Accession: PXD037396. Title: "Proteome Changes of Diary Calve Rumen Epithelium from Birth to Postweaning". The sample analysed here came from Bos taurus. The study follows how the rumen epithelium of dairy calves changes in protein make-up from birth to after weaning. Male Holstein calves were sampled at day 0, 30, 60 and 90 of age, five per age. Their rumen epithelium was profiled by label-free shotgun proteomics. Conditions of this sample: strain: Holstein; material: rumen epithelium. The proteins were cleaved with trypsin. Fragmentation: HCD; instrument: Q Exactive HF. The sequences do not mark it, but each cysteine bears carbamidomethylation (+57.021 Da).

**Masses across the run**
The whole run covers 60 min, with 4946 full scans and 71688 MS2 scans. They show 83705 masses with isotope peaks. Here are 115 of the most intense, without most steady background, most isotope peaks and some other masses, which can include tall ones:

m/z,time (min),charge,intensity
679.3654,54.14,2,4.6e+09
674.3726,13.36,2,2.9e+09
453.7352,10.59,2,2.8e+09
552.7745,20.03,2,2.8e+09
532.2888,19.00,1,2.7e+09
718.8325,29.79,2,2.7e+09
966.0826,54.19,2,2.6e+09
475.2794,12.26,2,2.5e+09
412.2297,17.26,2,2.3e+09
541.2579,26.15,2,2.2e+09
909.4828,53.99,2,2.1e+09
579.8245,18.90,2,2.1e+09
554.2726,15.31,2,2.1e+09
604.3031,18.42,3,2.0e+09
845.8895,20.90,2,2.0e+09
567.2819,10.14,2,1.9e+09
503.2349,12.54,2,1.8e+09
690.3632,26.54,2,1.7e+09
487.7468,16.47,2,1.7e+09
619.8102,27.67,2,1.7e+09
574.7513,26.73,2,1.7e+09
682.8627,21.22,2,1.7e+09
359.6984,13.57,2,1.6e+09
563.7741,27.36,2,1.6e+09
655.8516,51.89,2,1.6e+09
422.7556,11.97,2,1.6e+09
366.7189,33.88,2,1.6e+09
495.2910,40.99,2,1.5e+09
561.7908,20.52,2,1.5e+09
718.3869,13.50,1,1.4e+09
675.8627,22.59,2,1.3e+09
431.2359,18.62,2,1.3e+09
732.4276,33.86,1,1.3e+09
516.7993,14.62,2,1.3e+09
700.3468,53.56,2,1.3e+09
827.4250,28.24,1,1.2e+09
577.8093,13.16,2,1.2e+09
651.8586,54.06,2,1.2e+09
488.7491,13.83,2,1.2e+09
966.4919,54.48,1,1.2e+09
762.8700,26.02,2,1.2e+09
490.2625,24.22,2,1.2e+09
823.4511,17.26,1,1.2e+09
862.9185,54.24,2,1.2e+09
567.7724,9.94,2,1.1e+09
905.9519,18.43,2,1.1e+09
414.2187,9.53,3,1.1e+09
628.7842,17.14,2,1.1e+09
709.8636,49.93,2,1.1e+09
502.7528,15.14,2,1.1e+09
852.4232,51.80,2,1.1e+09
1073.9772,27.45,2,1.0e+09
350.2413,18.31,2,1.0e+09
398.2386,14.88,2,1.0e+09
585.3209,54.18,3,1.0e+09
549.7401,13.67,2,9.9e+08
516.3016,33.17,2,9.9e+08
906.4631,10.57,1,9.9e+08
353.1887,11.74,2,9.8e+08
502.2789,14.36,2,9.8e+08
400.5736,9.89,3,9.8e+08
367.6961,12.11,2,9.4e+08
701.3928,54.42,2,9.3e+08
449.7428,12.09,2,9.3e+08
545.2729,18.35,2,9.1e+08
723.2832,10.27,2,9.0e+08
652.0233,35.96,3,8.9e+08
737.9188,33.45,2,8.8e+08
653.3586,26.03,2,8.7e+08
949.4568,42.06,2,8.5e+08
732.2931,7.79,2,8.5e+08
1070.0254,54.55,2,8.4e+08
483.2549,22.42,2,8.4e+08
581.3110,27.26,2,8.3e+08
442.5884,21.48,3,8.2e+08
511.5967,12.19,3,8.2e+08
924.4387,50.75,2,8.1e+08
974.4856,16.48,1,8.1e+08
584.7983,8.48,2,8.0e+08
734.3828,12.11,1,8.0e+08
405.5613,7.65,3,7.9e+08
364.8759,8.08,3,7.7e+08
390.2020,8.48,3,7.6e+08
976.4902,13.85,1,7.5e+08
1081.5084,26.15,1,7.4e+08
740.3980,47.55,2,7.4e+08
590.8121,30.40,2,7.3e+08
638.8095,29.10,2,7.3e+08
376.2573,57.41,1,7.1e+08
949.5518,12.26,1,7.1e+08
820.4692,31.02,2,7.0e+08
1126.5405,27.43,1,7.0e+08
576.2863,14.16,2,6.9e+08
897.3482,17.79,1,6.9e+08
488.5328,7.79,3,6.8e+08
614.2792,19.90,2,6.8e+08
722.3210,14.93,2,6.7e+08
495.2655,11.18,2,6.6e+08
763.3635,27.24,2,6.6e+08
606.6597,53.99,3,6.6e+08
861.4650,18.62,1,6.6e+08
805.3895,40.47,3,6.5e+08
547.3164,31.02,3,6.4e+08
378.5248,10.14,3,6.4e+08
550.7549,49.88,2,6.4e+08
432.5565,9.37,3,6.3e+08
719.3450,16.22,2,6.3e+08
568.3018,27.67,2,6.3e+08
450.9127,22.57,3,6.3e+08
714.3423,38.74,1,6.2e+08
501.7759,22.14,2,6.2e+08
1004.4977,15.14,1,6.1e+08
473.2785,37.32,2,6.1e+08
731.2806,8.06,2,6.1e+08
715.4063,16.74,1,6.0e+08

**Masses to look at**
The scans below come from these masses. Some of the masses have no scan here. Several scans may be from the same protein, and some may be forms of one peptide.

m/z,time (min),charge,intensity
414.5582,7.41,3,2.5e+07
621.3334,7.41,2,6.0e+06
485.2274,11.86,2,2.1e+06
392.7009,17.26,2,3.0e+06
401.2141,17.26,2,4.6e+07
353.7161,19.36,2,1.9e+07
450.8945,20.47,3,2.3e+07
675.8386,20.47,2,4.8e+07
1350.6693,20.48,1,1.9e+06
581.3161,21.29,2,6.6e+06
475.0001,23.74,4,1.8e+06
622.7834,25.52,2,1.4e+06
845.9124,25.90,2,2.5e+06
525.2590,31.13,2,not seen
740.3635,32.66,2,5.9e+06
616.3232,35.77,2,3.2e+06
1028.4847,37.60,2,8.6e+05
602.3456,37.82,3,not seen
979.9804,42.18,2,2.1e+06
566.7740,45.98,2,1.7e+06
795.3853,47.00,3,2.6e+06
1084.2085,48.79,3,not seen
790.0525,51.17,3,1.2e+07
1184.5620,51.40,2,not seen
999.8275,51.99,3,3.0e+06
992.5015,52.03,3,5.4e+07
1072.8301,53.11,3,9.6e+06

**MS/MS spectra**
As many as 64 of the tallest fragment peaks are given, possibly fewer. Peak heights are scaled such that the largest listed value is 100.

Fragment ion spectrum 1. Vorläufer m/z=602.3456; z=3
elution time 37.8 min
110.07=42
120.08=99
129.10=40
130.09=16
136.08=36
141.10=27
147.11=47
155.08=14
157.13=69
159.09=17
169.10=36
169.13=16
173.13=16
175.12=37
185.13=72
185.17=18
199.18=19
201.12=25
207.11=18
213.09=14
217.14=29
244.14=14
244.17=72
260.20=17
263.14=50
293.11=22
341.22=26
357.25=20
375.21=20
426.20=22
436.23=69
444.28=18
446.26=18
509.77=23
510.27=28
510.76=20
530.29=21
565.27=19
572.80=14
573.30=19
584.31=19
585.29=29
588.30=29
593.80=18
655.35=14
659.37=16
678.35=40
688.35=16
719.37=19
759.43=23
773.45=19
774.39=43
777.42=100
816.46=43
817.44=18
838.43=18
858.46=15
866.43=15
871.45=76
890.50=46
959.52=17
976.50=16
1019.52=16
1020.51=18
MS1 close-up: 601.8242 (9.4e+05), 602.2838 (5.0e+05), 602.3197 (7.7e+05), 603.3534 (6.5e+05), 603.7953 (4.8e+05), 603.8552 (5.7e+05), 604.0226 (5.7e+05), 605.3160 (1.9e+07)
Annotated peaks:
110.07 imm H
129.10 y_1-H2O
130.09 y_1-NH3
147.11 y_1
244.17 y_2
357.25 y_3
565.27 b_5
678.35 b_6
759.43 y_7
777.42 b_7
816.46 y_8
890.50 b_8
Candidate peptides:
1. AQIHDLVLVGGSTR[Deamidated]IPK (about even)
2. AQIHDIVLVGGSTR[Deamidated]IPK (about even)
Protein: Heat shock 70 kDa protein 1A (HSPA1A, Q27975) (or a close relative)

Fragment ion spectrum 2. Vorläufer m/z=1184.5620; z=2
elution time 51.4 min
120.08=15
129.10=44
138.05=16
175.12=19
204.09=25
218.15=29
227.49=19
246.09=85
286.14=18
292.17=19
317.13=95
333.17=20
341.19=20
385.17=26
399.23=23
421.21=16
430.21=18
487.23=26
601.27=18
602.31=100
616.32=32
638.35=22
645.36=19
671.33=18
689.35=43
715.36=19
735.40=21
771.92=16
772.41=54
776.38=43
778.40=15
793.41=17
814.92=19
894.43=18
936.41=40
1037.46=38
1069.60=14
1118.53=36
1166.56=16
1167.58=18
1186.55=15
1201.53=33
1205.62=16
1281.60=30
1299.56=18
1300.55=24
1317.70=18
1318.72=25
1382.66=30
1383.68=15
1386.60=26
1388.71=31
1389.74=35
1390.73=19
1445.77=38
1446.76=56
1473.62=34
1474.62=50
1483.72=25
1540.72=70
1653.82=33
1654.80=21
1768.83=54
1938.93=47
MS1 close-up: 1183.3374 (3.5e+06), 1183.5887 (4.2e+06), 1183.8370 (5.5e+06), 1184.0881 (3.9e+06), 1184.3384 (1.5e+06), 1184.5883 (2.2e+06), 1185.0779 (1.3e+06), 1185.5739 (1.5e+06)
Annotated peaks:
120.08 imm F
129.10 y_1-H2O
246.09 b_2
286.14 internal GID
317.13 b_3
341.19 y_3
399.23 internal IGID
430.21 b_4
487.23 b_5
616.32 y_5
772.41 y_7
1118.53 y_10
1281.60 y_11
1382.66 y_12
1483.72 y_13
1540.72 y_14
1653.82 y_15
1768.83 y_16
1938.93 y_18
Candidate peptides:
1. NMAIGIDLGTTYSCVGVFQHGK (highly likely)
Protein: Heat shock 70 kDa protein 1A (HSPA1A, Q27975)

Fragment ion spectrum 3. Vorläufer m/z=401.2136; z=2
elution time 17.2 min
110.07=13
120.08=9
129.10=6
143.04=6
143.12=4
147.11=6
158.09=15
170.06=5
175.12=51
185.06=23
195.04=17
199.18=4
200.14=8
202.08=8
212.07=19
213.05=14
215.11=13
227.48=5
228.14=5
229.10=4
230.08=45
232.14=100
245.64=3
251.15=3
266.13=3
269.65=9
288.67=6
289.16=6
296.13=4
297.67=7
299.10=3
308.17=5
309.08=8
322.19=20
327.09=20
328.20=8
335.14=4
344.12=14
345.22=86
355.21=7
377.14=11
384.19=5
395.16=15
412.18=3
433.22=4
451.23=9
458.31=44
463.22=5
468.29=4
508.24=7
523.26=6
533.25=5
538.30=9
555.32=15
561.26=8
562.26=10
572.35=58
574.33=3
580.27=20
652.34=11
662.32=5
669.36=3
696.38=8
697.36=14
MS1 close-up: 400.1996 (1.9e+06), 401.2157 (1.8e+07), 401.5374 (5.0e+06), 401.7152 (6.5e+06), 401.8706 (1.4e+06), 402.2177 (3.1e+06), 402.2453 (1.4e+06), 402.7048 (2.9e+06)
Annotated peaks:
158.09 y_1-NH3
175.12 y_1
200.14 internal NL-CO
202.08 a_2
212.07 b_2-H2O
213.05 b_2-NH3
215.11 y_2-NH3
228.14 internal NL
230.08 b_2
232.14 y_2
327.09 b_3-NH3
328.20 y_3-NH3
344.12 b_3
345.22 y_3
458.31 y_4
555.32 y_5-NH3
572.35 y_5
669.36 y_6-NH3
Candidate peptides:
1. DNNLLGR (almost certain)
Protein: Heat shock 70 kDa protein 1A (HSPA1A, Q27975) (or a close relative)

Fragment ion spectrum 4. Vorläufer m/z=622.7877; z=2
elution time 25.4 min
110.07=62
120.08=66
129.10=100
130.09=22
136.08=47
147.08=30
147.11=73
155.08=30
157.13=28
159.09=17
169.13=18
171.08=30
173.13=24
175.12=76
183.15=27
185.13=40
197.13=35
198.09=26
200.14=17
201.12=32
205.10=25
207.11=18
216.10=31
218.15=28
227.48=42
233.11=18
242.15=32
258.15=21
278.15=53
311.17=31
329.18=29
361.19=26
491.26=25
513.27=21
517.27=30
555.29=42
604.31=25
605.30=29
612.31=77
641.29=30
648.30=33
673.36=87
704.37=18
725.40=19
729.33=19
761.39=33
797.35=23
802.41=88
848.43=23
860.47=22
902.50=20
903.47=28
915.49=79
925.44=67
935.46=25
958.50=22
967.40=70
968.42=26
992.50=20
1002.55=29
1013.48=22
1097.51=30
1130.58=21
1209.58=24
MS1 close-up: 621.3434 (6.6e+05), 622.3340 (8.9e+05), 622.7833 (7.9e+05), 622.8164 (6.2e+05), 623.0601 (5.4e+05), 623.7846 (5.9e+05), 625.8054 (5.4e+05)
Annotated peaks:
120.08 imm F
129.10 y_1-H2O
130.09 y_1-NH3
147.11 y_1
205.10 b_2
278.15 y_2
729.33 y_6
925.44 y_8
967.40 b_9
Candidate peptides:
1. FGDPVVQSDMK, carrying a sodium ion in place of a proton (+21.982 Da) at an undetermined site (highly likely)
Protein: Heat shock 70 kDa protein 1A (HSPA1A, Q27975) (or a close relative)

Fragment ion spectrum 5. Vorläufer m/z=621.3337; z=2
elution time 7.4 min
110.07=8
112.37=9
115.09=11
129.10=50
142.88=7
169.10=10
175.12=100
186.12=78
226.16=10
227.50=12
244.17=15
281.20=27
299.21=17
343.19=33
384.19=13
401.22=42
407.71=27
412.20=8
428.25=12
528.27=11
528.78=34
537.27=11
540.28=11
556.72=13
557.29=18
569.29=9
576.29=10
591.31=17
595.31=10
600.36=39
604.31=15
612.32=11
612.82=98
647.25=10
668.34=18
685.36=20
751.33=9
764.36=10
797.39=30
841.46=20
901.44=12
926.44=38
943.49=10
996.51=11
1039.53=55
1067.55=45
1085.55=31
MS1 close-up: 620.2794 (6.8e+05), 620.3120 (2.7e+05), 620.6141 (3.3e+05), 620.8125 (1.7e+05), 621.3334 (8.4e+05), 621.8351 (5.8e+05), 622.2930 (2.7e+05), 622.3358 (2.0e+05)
Annotated peaks:
169.10 b_2-NH3
175.12 y_1
186.12 b_2
281.20 b_3-H2O
299.21 b_3
343.19 y_5++
384.19 y_3-NH3
401.22 y_3
407.71 y_6++
428.25 b_4
528.78 y_8++
540.28 y_4-NH3
557.29 b_5
612.32 precursor-H2O++
612.82 precursor-NH3++
668.34 y_5-NH3
685.36 b_6
797.39 y_6-NH3
841.46 b_7
926.44 y_7-NH3
1039.53 y_8-NH3
1067.55 b_9
Candidate peptides:
1. GKLEEQRPER (almost certain)
Protein: Translationally-controlled tumor protein (TPT1, Q5E984)

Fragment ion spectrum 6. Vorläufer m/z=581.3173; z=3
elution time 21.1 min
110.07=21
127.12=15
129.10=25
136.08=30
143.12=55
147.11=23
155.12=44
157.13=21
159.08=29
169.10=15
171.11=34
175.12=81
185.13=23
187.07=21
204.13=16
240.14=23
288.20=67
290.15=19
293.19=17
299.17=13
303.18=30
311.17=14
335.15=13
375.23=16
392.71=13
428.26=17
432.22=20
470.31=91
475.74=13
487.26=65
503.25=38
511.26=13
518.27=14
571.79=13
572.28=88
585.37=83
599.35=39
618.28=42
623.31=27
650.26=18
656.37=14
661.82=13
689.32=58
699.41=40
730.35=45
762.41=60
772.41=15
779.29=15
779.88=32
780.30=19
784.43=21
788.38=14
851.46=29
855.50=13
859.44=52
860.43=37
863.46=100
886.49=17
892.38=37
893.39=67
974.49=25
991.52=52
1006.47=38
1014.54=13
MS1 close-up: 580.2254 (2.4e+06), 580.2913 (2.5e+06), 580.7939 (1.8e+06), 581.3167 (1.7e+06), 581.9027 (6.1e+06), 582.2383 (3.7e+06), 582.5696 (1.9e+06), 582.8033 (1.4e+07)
Annotated peaks:
175.12 y_1
293.19 y_5++
375.23 y_3
392.71 b_6++
470.31 y_4-H2O
585.37 y_5
656.37 b_5
699.41 y_6
784.43 b_6
859.44 y_7
Candidate peptides:
1. RKELEQVCNPIISR (almost certain)
Protein: Heat shock 70 kDa protein 1A (HSPA1A, Q27975) (or a close relative)

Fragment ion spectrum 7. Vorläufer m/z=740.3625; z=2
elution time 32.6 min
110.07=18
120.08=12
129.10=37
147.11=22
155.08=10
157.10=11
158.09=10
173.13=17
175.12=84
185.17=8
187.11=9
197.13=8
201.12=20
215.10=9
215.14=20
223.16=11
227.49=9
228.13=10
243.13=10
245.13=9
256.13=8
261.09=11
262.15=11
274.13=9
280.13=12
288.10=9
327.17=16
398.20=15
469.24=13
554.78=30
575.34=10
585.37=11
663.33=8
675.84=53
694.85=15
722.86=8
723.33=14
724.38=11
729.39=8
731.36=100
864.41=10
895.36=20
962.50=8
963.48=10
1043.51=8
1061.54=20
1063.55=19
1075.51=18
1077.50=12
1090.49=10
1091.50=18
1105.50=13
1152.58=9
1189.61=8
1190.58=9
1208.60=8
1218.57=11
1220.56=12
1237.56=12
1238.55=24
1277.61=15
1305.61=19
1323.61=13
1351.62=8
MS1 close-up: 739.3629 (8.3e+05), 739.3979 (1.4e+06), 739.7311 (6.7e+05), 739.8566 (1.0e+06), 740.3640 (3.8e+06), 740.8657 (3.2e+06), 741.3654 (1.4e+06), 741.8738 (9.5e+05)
Annotated peaks:
158.09 y_1-NH3
175.12 y_1
215.14 a_2
243.13 b_2
245.13 y_2-NH3
262.15 y_2
585.37 y_5
675.84 y_11++
731.36 precursor-H2O++
895.36 b_7
1077.50 a_9
1105.50 b_9
1190.58 a_10
1218.57 b_10
1220.56 y_10-NH3
1277.61 a_11
1305.61 b_11
Candidate peptides:
1. ELEQVCNPIISR plus a sodium ion in place of a proton (+21.982 Da), site not determined (about even)
2. EIRMEAARTCSR (less likely)
Protein: Heat shock 70 kDa protein 1A (HSPA1A, Q27975) (or a close relative), if the peptide is right

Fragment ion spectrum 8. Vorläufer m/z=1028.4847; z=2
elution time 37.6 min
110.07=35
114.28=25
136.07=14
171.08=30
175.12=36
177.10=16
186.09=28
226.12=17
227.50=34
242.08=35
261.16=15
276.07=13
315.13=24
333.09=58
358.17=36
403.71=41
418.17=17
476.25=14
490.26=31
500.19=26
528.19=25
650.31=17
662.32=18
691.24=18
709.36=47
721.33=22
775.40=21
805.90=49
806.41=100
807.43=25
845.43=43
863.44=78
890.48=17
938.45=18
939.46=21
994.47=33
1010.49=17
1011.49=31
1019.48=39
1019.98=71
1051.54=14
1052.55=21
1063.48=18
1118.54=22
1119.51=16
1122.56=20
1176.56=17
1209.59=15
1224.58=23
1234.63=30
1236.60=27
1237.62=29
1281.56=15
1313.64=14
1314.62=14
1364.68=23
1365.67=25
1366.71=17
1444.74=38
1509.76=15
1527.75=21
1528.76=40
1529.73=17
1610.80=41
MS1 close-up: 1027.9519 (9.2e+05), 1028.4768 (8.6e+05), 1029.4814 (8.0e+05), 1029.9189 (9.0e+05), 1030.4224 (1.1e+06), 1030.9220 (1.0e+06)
Annotated peaks:
110.07 imm H
261.16 y_2
276.07 b_2
333.09 b_3
358.17 y_3-NH3
476.25 y_4
721.33 y_7
805.90 y_15++
1019.48 precursor-H2O++
1019.98 precursor-NH3++
1063.48 y_10
1176.56 y_11
1313.64 y_12
1610.80 y_15
Candidate peptides:
1. DCGIPLSHLQVDGGMTNNK (almost certain)
Protein: Glycerol kinase (GK, Q0IID9)

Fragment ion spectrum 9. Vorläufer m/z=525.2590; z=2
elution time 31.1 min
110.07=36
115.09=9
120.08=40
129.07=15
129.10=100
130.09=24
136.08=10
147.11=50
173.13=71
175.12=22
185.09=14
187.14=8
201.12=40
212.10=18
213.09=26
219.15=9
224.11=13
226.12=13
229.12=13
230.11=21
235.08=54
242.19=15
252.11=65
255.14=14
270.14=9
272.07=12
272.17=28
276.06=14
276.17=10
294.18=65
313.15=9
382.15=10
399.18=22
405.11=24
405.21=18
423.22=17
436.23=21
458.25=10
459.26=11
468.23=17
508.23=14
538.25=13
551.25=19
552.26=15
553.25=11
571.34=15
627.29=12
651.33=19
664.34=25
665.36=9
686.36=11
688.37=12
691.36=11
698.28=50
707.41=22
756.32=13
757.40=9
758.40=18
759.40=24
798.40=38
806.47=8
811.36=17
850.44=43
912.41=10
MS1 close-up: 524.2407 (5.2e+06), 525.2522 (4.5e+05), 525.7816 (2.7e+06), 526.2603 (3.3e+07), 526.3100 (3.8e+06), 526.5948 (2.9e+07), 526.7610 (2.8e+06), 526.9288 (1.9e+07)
Annotated peaks:
110.07 imm H
120.08 imm F
129.10 y_1-H2O
130.09 y_1-NH3
147.11 y_1
224.11 a_2
235.08 b_2-NH3
252.11 b_2
276.17 y_2-H2O
294.18 y_2
382.15 b_3-NH3
399.18 b_3
405.21 y_3-H2O
423.22 y_3
468.23 y_7++
552.26 y_4
627.29 b_5
651.33 y_5
756.32 b_6
798.40 y_6
Candidate peptides:
1. NHFVEEFK (almost certain)
Protein: Heat shock 70 kDa protein 1A (HSPA1A, Q27975) (or a close relative)

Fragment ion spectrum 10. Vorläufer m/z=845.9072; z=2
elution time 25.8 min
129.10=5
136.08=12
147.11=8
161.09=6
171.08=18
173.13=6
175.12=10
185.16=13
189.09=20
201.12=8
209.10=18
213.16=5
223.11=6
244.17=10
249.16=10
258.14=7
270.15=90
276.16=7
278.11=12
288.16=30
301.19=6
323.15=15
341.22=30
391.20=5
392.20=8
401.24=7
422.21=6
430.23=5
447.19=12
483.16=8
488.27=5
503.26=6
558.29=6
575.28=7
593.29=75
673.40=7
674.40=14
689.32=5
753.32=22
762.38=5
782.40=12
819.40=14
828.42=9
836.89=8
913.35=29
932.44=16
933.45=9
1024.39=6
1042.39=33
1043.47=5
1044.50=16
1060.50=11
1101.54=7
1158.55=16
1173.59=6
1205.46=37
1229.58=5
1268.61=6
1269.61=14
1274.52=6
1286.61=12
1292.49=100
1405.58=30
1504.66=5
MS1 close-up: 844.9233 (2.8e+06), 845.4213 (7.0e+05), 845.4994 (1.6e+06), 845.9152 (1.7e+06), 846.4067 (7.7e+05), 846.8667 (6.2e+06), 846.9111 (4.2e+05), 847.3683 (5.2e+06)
Annotated peaks:
129.10 y_1-H2O
136.08 imm Y
147.11 y_1
244.17 y_2
249.16 a_2
301.19 y_3
430.23 y_4
558.29 y_6
762.38 y_8
819.40 y_9
1044.50 y_12
1101.54 y_13
1158.55 y_14
1229.58 y_15
1269.61 y_16-NH3
1286.61 y_16
Candidate peptides:
1. LYQGAGGPGAGGFGAQ[Deamidated]GPK (highly likely)
Protein: Heat shock 70 kDa protein 1A (HSPA1A, Q27975) (or a close relative)

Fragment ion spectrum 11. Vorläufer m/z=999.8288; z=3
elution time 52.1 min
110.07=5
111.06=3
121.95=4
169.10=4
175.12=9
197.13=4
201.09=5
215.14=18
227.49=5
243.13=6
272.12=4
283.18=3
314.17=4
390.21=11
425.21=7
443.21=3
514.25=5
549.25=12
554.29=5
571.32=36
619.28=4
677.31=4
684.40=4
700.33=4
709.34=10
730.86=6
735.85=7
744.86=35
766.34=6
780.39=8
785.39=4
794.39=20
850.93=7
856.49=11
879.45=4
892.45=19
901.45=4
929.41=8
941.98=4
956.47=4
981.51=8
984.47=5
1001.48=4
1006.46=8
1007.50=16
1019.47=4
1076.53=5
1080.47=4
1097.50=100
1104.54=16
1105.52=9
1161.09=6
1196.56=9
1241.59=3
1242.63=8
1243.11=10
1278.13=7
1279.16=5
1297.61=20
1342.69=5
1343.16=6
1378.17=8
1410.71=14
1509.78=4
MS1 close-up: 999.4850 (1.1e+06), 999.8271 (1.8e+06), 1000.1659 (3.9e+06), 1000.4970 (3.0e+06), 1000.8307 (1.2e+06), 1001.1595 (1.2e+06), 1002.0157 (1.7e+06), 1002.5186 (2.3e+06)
Annotated peaks: none
Candidate peptides: unknown

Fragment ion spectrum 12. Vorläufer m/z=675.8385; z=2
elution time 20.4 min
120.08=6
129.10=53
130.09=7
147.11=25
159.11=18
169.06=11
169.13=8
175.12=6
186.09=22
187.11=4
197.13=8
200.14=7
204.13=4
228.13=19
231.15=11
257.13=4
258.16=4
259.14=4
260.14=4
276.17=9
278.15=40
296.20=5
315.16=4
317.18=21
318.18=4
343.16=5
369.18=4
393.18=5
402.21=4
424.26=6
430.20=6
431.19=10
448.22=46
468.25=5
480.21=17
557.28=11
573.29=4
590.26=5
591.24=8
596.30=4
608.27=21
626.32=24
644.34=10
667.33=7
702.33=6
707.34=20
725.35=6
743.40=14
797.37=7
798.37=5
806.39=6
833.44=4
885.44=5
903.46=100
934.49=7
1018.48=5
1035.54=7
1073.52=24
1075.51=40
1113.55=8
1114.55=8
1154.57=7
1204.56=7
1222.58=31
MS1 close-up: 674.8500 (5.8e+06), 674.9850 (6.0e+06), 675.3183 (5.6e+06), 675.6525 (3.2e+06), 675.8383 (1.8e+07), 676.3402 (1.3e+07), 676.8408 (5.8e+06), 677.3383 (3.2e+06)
Relative to scan 4, this peptide measures about 106.10 Da heavier. Recurring here: that scan's y_1 and y_2. Moved by the same mass: scan 4's b_9 to 1073.52 (b_10 here).
Annotated peaks:
120.08 imm F
129.10 y_1-H2O
130.09 y_1-NH3
147.11 y_1
169.13 internal PV-CO
197.13 internal PV
200.14 internal VQ-CO
228.13 internal VQ
258.16 b_2-H2O
259.14 b_2-NH3
260.14 y_2-H2O
276.17 b_2
278.15 y_2
296.20 internal PVV
315.16 internal VQS
369.18 internal GDPV
393.18 y_3
424.26 internal PVVQ
430.20 b_4-H2O
431.19 b_4-NH3
448.22 b_4
480.21 y_4
590.26 y_5-H2O
591.24 y_5-NH3
608.27 y_5
626.32 internal PVVQSD
644.34 b_6
667.33 precursor-NH3++
707.34 y_6
743.40 b_7
885.44 y_8-H2O
903.46 y_8
1018.48 y_9
1073.52 b_10
1075.51 y_10
1204.56 b_11
1222.58 y_11
Candidate peptides:
1. KFGDPVVQSDMK (almost certain)
Protein: Heat shock 70 kDa protein 1A (HSPA1A, Q27975) (or a close relative)

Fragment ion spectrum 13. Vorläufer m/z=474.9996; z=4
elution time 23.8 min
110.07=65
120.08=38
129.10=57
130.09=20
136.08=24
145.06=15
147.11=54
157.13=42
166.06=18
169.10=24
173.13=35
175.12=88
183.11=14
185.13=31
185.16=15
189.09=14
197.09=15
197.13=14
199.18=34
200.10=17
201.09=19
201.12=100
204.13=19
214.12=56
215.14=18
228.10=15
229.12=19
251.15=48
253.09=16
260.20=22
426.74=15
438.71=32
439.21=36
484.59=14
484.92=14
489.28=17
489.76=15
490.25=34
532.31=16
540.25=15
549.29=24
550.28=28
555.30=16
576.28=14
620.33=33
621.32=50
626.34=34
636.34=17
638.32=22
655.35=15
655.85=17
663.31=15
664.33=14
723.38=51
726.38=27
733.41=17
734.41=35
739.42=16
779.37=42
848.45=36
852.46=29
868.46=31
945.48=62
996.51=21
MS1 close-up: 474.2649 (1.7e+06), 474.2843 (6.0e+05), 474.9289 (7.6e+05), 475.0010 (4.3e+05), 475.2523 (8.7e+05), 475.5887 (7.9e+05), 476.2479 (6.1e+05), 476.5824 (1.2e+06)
Annotated peaks:
110.07 imm H
129.10 y_1-H2O
130.09 y_1-NH3
145.06 b_2
147.11 y_1
228.10 b_3-H2O
260.20 y_2
426.74 y_8++
484.59 y_13+++
484.92 y_13+++ 13C
621.32 y_11++
726.38 y_13++
852.46 y_8
868.46 y_16-NH3++
Candidate peptides:
1. SGTSIPLHDHPGMHGILK (highly likely)
Protein: 2-aminoethanethiol dioxygenase (ADO, G3MZK0)

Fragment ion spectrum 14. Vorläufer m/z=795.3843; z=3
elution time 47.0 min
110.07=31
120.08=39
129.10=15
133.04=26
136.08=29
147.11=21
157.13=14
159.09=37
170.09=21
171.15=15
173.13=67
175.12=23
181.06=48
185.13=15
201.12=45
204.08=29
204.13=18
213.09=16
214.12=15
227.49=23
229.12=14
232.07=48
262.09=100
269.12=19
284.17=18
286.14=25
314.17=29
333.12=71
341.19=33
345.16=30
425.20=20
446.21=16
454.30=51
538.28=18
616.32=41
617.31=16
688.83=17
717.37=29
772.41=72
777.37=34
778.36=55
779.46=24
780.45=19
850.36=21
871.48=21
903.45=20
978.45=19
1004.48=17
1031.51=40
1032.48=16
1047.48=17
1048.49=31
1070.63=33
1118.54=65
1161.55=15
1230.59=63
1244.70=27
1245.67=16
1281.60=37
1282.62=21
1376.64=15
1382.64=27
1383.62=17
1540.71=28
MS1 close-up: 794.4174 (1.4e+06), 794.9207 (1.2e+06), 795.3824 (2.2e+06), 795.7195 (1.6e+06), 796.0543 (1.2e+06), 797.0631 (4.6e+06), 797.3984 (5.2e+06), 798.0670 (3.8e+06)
Against scan 2, this peptide measures about 16.02 Da heavier. The peaks in common include scan 2's y_3, y_7, y_10, y_11, y_12 and y_14.
Annotated peaks:
110.07 imm H
120.08 imm F
129.10 y_1-H2O
133.04 imm C(cam)
136.08 imm Y
147.11 y_1
204.13 y_2
262.09 b_2
269.12 b_3-CH4SO
286.14 internal GID
333.12 b_3
341.19 y_3
446.21 b_4
616.32 b_6
772.41 y_7
871.48 y_8
1031.51 y_9
1118.54 y_10
1281.60 y_11
1382.64 y_12
1540.71 y_14
Candidate peptides:
1. NM[Oxidation]AIGIDLGTTYSCVGVFQHGK (almost certain)
Protein: Heat shock 70 kDa protein 1A (HSPA1A, Q27975)

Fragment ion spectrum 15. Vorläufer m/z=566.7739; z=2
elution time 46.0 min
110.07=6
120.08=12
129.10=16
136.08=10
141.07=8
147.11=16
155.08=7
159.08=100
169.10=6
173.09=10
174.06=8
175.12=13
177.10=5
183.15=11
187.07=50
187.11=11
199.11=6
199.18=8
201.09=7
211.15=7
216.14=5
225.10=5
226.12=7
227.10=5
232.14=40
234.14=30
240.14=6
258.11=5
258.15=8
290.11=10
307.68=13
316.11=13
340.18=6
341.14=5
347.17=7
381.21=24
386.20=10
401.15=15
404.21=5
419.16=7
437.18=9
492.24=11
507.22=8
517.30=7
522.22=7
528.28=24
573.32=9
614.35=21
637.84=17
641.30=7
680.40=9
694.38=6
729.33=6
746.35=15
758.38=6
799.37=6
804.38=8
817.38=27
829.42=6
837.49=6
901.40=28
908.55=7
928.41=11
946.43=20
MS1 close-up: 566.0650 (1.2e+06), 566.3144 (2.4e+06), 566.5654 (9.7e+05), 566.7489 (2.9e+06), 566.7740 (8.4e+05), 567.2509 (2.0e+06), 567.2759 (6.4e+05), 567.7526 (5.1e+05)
Annotated peaks:
120.08 imm F
175.12 y_1
199.18 a_2
232.14 y_2
347.17 y_3
492.24 b_4
641.30 y_5
901.40 b_7
Candidate peptides:
1. LLQDFFDGR with a sodium ion in place of a proton (+21.982 Da); the site is not settled (highly likely)
Protein: Heat shock 70 kDa protein 1A (HSPA1A, Q27975) (or a close relative)

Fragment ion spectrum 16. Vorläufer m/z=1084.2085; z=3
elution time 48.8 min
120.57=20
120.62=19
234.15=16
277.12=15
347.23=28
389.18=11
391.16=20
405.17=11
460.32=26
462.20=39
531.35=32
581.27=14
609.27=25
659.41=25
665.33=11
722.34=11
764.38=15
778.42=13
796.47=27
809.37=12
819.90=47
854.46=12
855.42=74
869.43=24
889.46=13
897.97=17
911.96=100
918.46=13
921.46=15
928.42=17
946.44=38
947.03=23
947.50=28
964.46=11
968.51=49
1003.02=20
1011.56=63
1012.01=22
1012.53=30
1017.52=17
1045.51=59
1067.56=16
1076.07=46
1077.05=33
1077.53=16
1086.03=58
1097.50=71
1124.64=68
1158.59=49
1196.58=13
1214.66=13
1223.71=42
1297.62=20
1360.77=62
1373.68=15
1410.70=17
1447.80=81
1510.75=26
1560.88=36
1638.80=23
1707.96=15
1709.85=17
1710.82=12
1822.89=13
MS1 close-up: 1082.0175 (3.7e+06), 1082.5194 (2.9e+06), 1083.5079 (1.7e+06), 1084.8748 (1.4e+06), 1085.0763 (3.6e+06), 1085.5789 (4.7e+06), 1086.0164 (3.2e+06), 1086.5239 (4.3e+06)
Annotated peaks:
405.17 b_3
889.46 y_16-H2O++
911.96 b_17-H2O++
968.51 b_18-H2O++
1097.50 y_9
1196.58 y_10
1297.62 y_11
1373.68 b_25++
1410.70 y_12
1822.89 b_17-H2O
Candidate peptides:
1. M[Oxidation]KEIAEAYLGHPVTNAVITVPAYFNDSQR (about even)
Protein: Heat shock 70 kDa protein 1A (HSPA1A, Q27975) (or a close relative), if the peptide is right

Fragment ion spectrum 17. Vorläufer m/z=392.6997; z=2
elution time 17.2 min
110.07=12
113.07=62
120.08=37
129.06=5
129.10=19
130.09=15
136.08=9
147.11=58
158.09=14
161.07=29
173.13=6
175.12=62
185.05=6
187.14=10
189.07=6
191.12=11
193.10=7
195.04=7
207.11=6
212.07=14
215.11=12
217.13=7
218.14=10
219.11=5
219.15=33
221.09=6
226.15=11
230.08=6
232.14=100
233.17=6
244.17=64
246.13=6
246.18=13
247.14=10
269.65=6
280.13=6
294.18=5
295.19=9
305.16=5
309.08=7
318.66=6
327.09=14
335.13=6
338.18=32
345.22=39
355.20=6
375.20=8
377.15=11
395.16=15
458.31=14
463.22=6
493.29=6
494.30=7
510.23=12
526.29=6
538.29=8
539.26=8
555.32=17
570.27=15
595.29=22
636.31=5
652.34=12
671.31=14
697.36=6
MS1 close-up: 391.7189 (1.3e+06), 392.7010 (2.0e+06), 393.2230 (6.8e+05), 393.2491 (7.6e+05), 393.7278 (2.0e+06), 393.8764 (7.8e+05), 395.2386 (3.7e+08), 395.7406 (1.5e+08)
Relative to scan 3, the neutral mass is about 17.03 Da lighter. The peaks in common include scan 3's b_2, y_1, y_2, y_3 and y_4. Moved by the same mass: scan 3's b_3 to 327.09, y_5 to 555.32.
Annotated peaks:
158.09 y_1-NH3
175.12 y_1
212.07 b_2-H2O
215.11 y_2-NH3
230.08 b_2
232.14 y_2
269.65 y_5-NH3++
309.08 b_3-H2O
327.09 b_3
345.22 y_3
458.31 y_4
555.32 y_5
652.34 y_6-NH3
Candidate peptides:
1. DNN[Ammonia-loss]LLGR (more likely than not)
Protein: Heat shock 70 kDa protein 1A (HSPA1A, Q27975) (or a close relative), if the peptide is right

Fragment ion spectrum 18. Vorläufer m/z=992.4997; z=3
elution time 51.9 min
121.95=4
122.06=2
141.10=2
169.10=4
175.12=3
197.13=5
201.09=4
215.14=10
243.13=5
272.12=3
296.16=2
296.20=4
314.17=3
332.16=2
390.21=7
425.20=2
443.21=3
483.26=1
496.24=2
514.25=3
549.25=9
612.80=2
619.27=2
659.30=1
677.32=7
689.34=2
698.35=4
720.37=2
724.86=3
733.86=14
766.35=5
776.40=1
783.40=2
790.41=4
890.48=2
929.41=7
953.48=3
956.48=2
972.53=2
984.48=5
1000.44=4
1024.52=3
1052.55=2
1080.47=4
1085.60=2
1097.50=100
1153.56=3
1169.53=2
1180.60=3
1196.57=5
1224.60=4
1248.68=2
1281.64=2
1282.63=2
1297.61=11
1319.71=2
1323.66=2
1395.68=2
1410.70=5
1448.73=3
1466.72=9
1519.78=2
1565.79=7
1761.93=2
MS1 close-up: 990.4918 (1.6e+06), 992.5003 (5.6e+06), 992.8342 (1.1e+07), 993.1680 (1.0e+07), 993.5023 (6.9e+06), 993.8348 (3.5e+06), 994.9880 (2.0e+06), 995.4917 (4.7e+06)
Annotated peaks:
141.10 internal PA-CO
169.10 internal PA
175.12 y_1
197.13 internal PV
201.09 internal AE
215.14 a_2
243.13 b_2
272.12 internal AEA
296.16 b_3-H2O
314.17 b_3
332.16 internal PAY
390.21 y_3
425.20 b_4-H2O
443.21 b_4
483.26 internal PVTNA
496.24 b_5-H2O
514.25 b_5
549.25 y_9++
619.27 y_5
659.30 b_6-H2O
689.34 b_13-H2O++
698.35 b_13++
724.86 b_14-H2O++
733.86 b_14++
766.35 y_6
783.40 b_15++
929.41 y_7
956.48 a_9
984.48 b_9
1000.44 y_8
1080.47 y_9-NH3
1097.50 y_9
1180.60 b_11
1196.57 y_10
1281.64 b_12
1297.61 y_11
1395.68 b_13
1410.70 y_12
1466.72 b_14
1565.79 b_15
1761.93 b_17-H2O
Candidate peptides:
1. EIAEAYLGHPVTNAVITVPAYFNDSQR (almost certain)
Protein: Heat shock 70 kDa protein 1A (HSPA1A, Q27975) (or a close relative)

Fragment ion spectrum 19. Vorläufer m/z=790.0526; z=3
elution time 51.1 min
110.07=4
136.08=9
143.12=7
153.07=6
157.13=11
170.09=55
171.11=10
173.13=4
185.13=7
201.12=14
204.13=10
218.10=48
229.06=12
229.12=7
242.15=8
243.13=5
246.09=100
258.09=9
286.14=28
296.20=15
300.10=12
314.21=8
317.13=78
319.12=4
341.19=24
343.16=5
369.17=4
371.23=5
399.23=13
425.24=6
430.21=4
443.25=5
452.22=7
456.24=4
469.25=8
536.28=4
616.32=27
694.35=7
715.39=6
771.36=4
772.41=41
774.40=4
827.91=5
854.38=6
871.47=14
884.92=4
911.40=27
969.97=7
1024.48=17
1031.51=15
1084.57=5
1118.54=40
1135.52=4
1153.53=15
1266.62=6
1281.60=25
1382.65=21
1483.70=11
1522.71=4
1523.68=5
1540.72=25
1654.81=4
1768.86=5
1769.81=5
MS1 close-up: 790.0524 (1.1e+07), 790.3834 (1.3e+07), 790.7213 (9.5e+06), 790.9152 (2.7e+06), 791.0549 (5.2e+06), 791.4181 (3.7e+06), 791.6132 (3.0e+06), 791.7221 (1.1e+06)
Same neutral mass as scan 2, at another charge and at about the same time. The peaks in common include scan 2's y_3, y_5, y_7, y_10, y_11, y_12, y_13 and y_14.
Annotated peaks:
110.07 imm H
136.08 imm Y
143.12 internal IG-CO
157.13 internal AI-CO
171.11 internal IG
185.13 internal AI
201.12 internal ID-CO
204.13 y_2
218.10 a_2
229.06 b_2-NH3
229.12 internal ID
242.15 internal AIG
246.09 b_2
286.14 internal GID
300.10 b_3-NH3
317.13 b_3
341.19 y_3
399.23 internal IGID
430.21 b_4
452.22 y_4-NH3
469.25 y_4
616.32 y_5
715.39 y_6
772.41 y_7
871.47 y_8
884.92 y_16++
969.97 y_18++
1031.51 y_9
1118.54 y_10
1281.60 y_11
1382.65 y_12
1483.70 y_13
1522.71 y_14-H2O
1523.68 y_14-NH3
1540.72 y_14
Candidate peptides:
1. NMAIGIDLGTTYSCVGVFQHGK (almost certain)
Protein: Heat shock 70 kDa protein 1A (HSPA1A, Q27975)

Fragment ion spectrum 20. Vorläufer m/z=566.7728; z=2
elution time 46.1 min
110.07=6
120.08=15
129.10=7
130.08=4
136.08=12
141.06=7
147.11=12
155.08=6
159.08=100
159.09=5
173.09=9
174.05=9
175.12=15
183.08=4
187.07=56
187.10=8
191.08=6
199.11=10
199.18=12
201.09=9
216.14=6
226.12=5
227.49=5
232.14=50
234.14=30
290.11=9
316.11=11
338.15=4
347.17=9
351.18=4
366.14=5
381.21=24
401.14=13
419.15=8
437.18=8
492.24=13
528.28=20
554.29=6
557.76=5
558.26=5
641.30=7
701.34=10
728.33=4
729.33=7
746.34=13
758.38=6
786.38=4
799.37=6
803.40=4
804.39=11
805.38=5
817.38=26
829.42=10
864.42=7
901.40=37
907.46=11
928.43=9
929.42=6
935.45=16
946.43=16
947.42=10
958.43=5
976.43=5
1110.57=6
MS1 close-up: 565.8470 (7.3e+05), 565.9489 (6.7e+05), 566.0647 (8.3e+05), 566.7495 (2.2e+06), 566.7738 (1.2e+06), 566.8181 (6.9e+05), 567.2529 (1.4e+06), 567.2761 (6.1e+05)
The same precursor as scan 15 and at about the same time. Recurring here: scan 15's b_4, b_7, y_1, y_2, y_3 and y_5.
Annotated peaks:
120.08 imm F
175.12 y_1
199.18 a_2
232.14 y_2
347.17 y_3
492.24 b_4
557.76 precursor-H2O++
558.26 precursor-NH3++
641.30 y_5
786.38 b_6
901.40 b_7
958.43 b_8
Candidate peptides:
1. LLQDFFDGR with a sodium ion in place of a proton (+21.982 Da) (unlocalised) (highly likely)
Protein: Heat shock 70 kDa protein 1A (HSPA1A, Q27975) (or a close relative)

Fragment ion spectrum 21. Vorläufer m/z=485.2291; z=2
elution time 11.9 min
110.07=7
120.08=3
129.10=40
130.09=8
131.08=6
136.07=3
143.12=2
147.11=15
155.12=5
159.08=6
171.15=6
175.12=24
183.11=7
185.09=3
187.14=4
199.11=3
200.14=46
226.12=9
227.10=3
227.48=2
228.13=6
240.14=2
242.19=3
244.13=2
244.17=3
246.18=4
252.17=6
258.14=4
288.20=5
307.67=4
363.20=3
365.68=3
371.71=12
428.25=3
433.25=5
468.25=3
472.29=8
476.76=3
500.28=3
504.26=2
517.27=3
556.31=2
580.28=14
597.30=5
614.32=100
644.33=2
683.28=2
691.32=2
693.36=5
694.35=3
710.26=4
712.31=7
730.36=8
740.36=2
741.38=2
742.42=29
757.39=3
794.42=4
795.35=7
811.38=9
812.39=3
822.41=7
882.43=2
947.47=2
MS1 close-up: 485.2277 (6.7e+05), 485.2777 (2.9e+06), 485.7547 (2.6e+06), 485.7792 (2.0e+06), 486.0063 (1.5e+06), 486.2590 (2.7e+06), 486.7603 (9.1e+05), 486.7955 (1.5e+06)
Annotated peaks:
129.10 y_1-H2O
130.09 y_1-NH3
131.08 a_2
147.11 y_1
159.08 b_2
240.14 b_3-H2O
242.19 y_2-H2O
258.14 b_3
468.25 y_4
710.26 b_7
712.31 y_6
811.38 y_7
882.43 y_8
Candidate peptides:
1. SAVEDEGLK with a sodium ion in place of a proton (+21.982 Da); the site is not settled (about even)
Protein: Heat shock 70 kDa protein 1A (HSPA1A, Q27975) (or a close relative), if the peptide is right

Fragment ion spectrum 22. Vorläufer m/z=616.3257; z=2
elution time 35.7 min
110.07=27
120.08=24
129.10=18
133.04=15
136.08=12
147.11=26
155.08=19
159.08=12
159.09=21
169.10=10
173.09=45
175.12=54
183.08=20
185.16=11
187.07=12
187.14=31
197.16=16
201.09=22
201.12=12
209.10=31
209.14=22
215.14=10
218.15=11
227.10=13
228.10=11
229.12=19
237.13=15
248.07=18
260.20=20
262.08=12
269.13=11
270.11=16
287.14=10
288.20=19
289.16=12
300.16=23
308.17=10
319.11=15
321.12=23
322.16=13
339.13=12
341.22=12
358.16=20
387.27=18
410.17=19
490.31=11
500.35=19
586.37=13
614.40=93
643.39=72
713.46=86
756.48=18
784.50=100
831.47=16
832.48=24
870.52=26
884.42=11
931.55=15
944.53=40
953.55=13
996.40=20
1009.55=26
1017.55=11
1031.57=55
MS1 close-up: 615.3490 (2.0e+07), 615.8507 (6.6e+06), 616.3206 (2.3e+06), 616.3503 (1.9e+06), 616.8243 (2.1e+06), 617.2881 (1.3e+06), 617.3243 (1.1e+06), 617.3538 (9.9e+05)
Annotated peaks:
133.04 imm C(cam)
173.09 a_2
175.12 y_1
183.08 b_2-H2O
201.09 b_2
270.11 b_3-H2O
288.20 y_2
319.11 internal ASC
387.27 y_3
500.35 y_4
614.40 y_5
713.46 y_6
784.50 y_7
944.53 y_8
1031.57 y_9
Candidate peptides:
1. EASCAVNLVLR (almost certain)
Protein: non-specific serine/threonine protein kinase (A0AAA9TJD5)

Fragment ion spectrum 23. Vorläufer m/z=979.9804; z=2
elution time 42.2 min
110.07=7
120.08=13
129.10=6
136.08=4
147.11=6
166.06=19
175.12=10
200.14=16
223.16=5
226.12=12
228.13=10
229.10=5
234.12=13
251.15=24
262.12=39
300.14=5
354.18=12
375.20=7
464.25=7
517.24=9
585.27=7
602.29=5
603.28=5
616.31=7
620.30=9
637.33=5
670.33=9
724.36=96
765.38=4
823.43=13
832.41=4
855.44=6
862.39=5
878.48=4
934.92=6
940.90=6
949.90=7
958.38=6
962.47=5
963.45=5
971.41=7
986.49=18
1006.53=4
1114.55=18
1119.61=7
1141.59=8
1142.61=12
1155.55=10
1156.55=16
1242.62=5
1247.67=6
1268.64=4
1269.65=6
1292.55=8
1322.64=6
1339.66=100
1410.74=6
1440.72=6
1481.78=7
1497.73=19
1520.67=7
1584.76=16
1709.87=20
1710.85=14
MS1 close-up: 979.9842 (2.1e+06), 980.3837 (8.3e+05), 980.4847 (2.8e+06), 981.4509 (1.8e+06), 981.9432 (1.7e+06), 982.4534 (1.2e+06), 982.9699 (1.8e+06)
Annotated peaks:
120.08 imm F
136.08 imm Y
175.12 y_1
200.14 internal NL-CO
226.12 internal PQ
228.13 internal NL
234.12 a_2
262.12 b_2
354.18 internal PQQ
375.20 b_3
464.25 y_4
517.24 internal PQQY
602.29 b_6-H2O
603.28 b_6-NH3
616.31 internal PQQYV
620.30 b_6
670.33 y_11++
724.36 y_6
823.43 y_7
986.49 y_8
1114.55 y_9
1242.62 y_10
1322.64 y_11-NH3
1339.66 y_11
1440.72 y_12
1497.73 y_13
1584.76 y_14
Candidate peptides:
1. FNLSGTPQQYVPYSTTR (almost certain)
Protein: NADH dehydrogenase [ubiquinone] 1 alpha subcomplex subunit 12 (NDUFA12, O97725)
Probably co-isolated: IHPMAYQLQLQAASNFK, 2+, precursor 980.51. Ions: y_1 147.11, b_2 251.15, y_7 765.38, y_9 1006.53, y_10 1119.61, y_11 1247.67, y_12 1410.74, y_13 1481.78, y_15 1709.87

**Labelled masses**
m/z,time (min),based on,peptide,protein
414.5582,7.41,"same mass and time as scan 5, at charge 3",GKLEEQRPER,TPT1
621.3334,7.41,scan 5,GKLEEQRPER,TPT1
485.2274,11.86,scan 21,SAVEDEGLK + a sodium ion in place of a proton (+21.982 Da) (site open) (only a guess),"HSPA1A (or a close relative), if the peptide is right"
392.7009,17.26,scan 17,DNN[Ammonia-loss]LLGR (uncertain),"HSPA1A (or a close relative), if the peptide is right"
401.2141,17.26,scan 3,DNNLLGR,HSPA1A (or a close relative)
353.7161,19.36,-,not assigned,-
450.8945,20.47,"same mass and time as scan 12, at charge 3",KFGDPVVQSDMK,HSPA1A (or a close relative)
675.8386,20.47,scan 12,KFGDPVVQSDMK,HSPA1A (or a close relative)
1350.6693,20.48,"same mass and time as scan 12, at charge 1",KFGDPVVQSDMK,HSPA1A (or a close relative)
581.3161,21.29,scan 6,RKELEQVCNPIISR,HSPA1A (or a close relative)
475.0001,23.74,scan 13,SGTSIPLHDHPGMHGILK,ADO
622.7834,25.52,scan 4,"FGDPVVQSDMK plus a sodium ion in place of a proton (+21.982 Da), site not determined",HSPA1A (or a close relative)
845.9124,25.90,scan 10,LYQGAGGPGAGGFGAQ[Deamidated]GPK,HSPA1A (or a close relative)
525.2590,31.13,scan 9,NHFVEEFK,HSPA1A (or a close relative)
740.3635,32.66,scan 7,"ELEQVCNPIISR plus a sodium ion in place of a proton (+21.982 Da), site not determined (only a guess)","HSPA1A (or a close relative), if the peptide is right"
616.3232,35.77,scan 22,EASCAVNLVLR,non-specific serine/threonine protein kinase (A0AAA9TJD5)
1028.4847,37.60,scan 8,DCGIPLSHLQVDGGMTNNK,GK
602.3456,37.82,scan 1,AQIHDLVLVGGSTR[Deamidated]IPK (I or L uncertain),HSPA1A (or a close relative)
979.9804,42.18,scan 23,FNLSGTPQQYVPYSTTR,NDUFA12
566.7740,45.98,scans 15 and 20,LLQDFFDGR with a sodium ion in place of a proton (+21.982 Da); the site is not settled,HSPA1A (or a close relative)
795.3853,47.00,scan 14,NM[Oxidation]AIGIDLGTTYSCVGVFQHGK,HSPA1A
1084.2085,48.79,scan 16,M[Oxidation]KEIAEAYLGHPVTNAVITVPAYFNDSQR (uncertain),"HSPA1A (or a close relative), if the peptide is right"
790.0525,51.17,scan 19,NMAIGIDLGTTYSCVGVFQHGK,HSPA1A
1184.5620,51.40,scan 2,NMAIGIDLGTTYSCVGVFQHGK,HSPA1A
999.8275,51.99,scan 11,not assigned,-
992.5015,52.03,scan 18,EIAEAYLGHPVTNAVITVPAYFNDSQR,HSPA1A (or a close relative)
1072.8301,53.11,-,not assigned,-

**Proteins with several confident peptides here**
- Scans 1, 2, 3, 4, 6, 9, 10, 12, 14, 15, 18, 19 and 20: 10 peptides of Heat shock 70 kDa protein 1A (HSPA1A, Q27975). These scans cover residues 4-25, 77-88, 129-155, 239-246, 329-345, 349-357, 452-458 and 596-628 of its 641 residues. 9 of the peptides could also come from a close relative. Scans 7, 16, 17 and 21 may belong here too.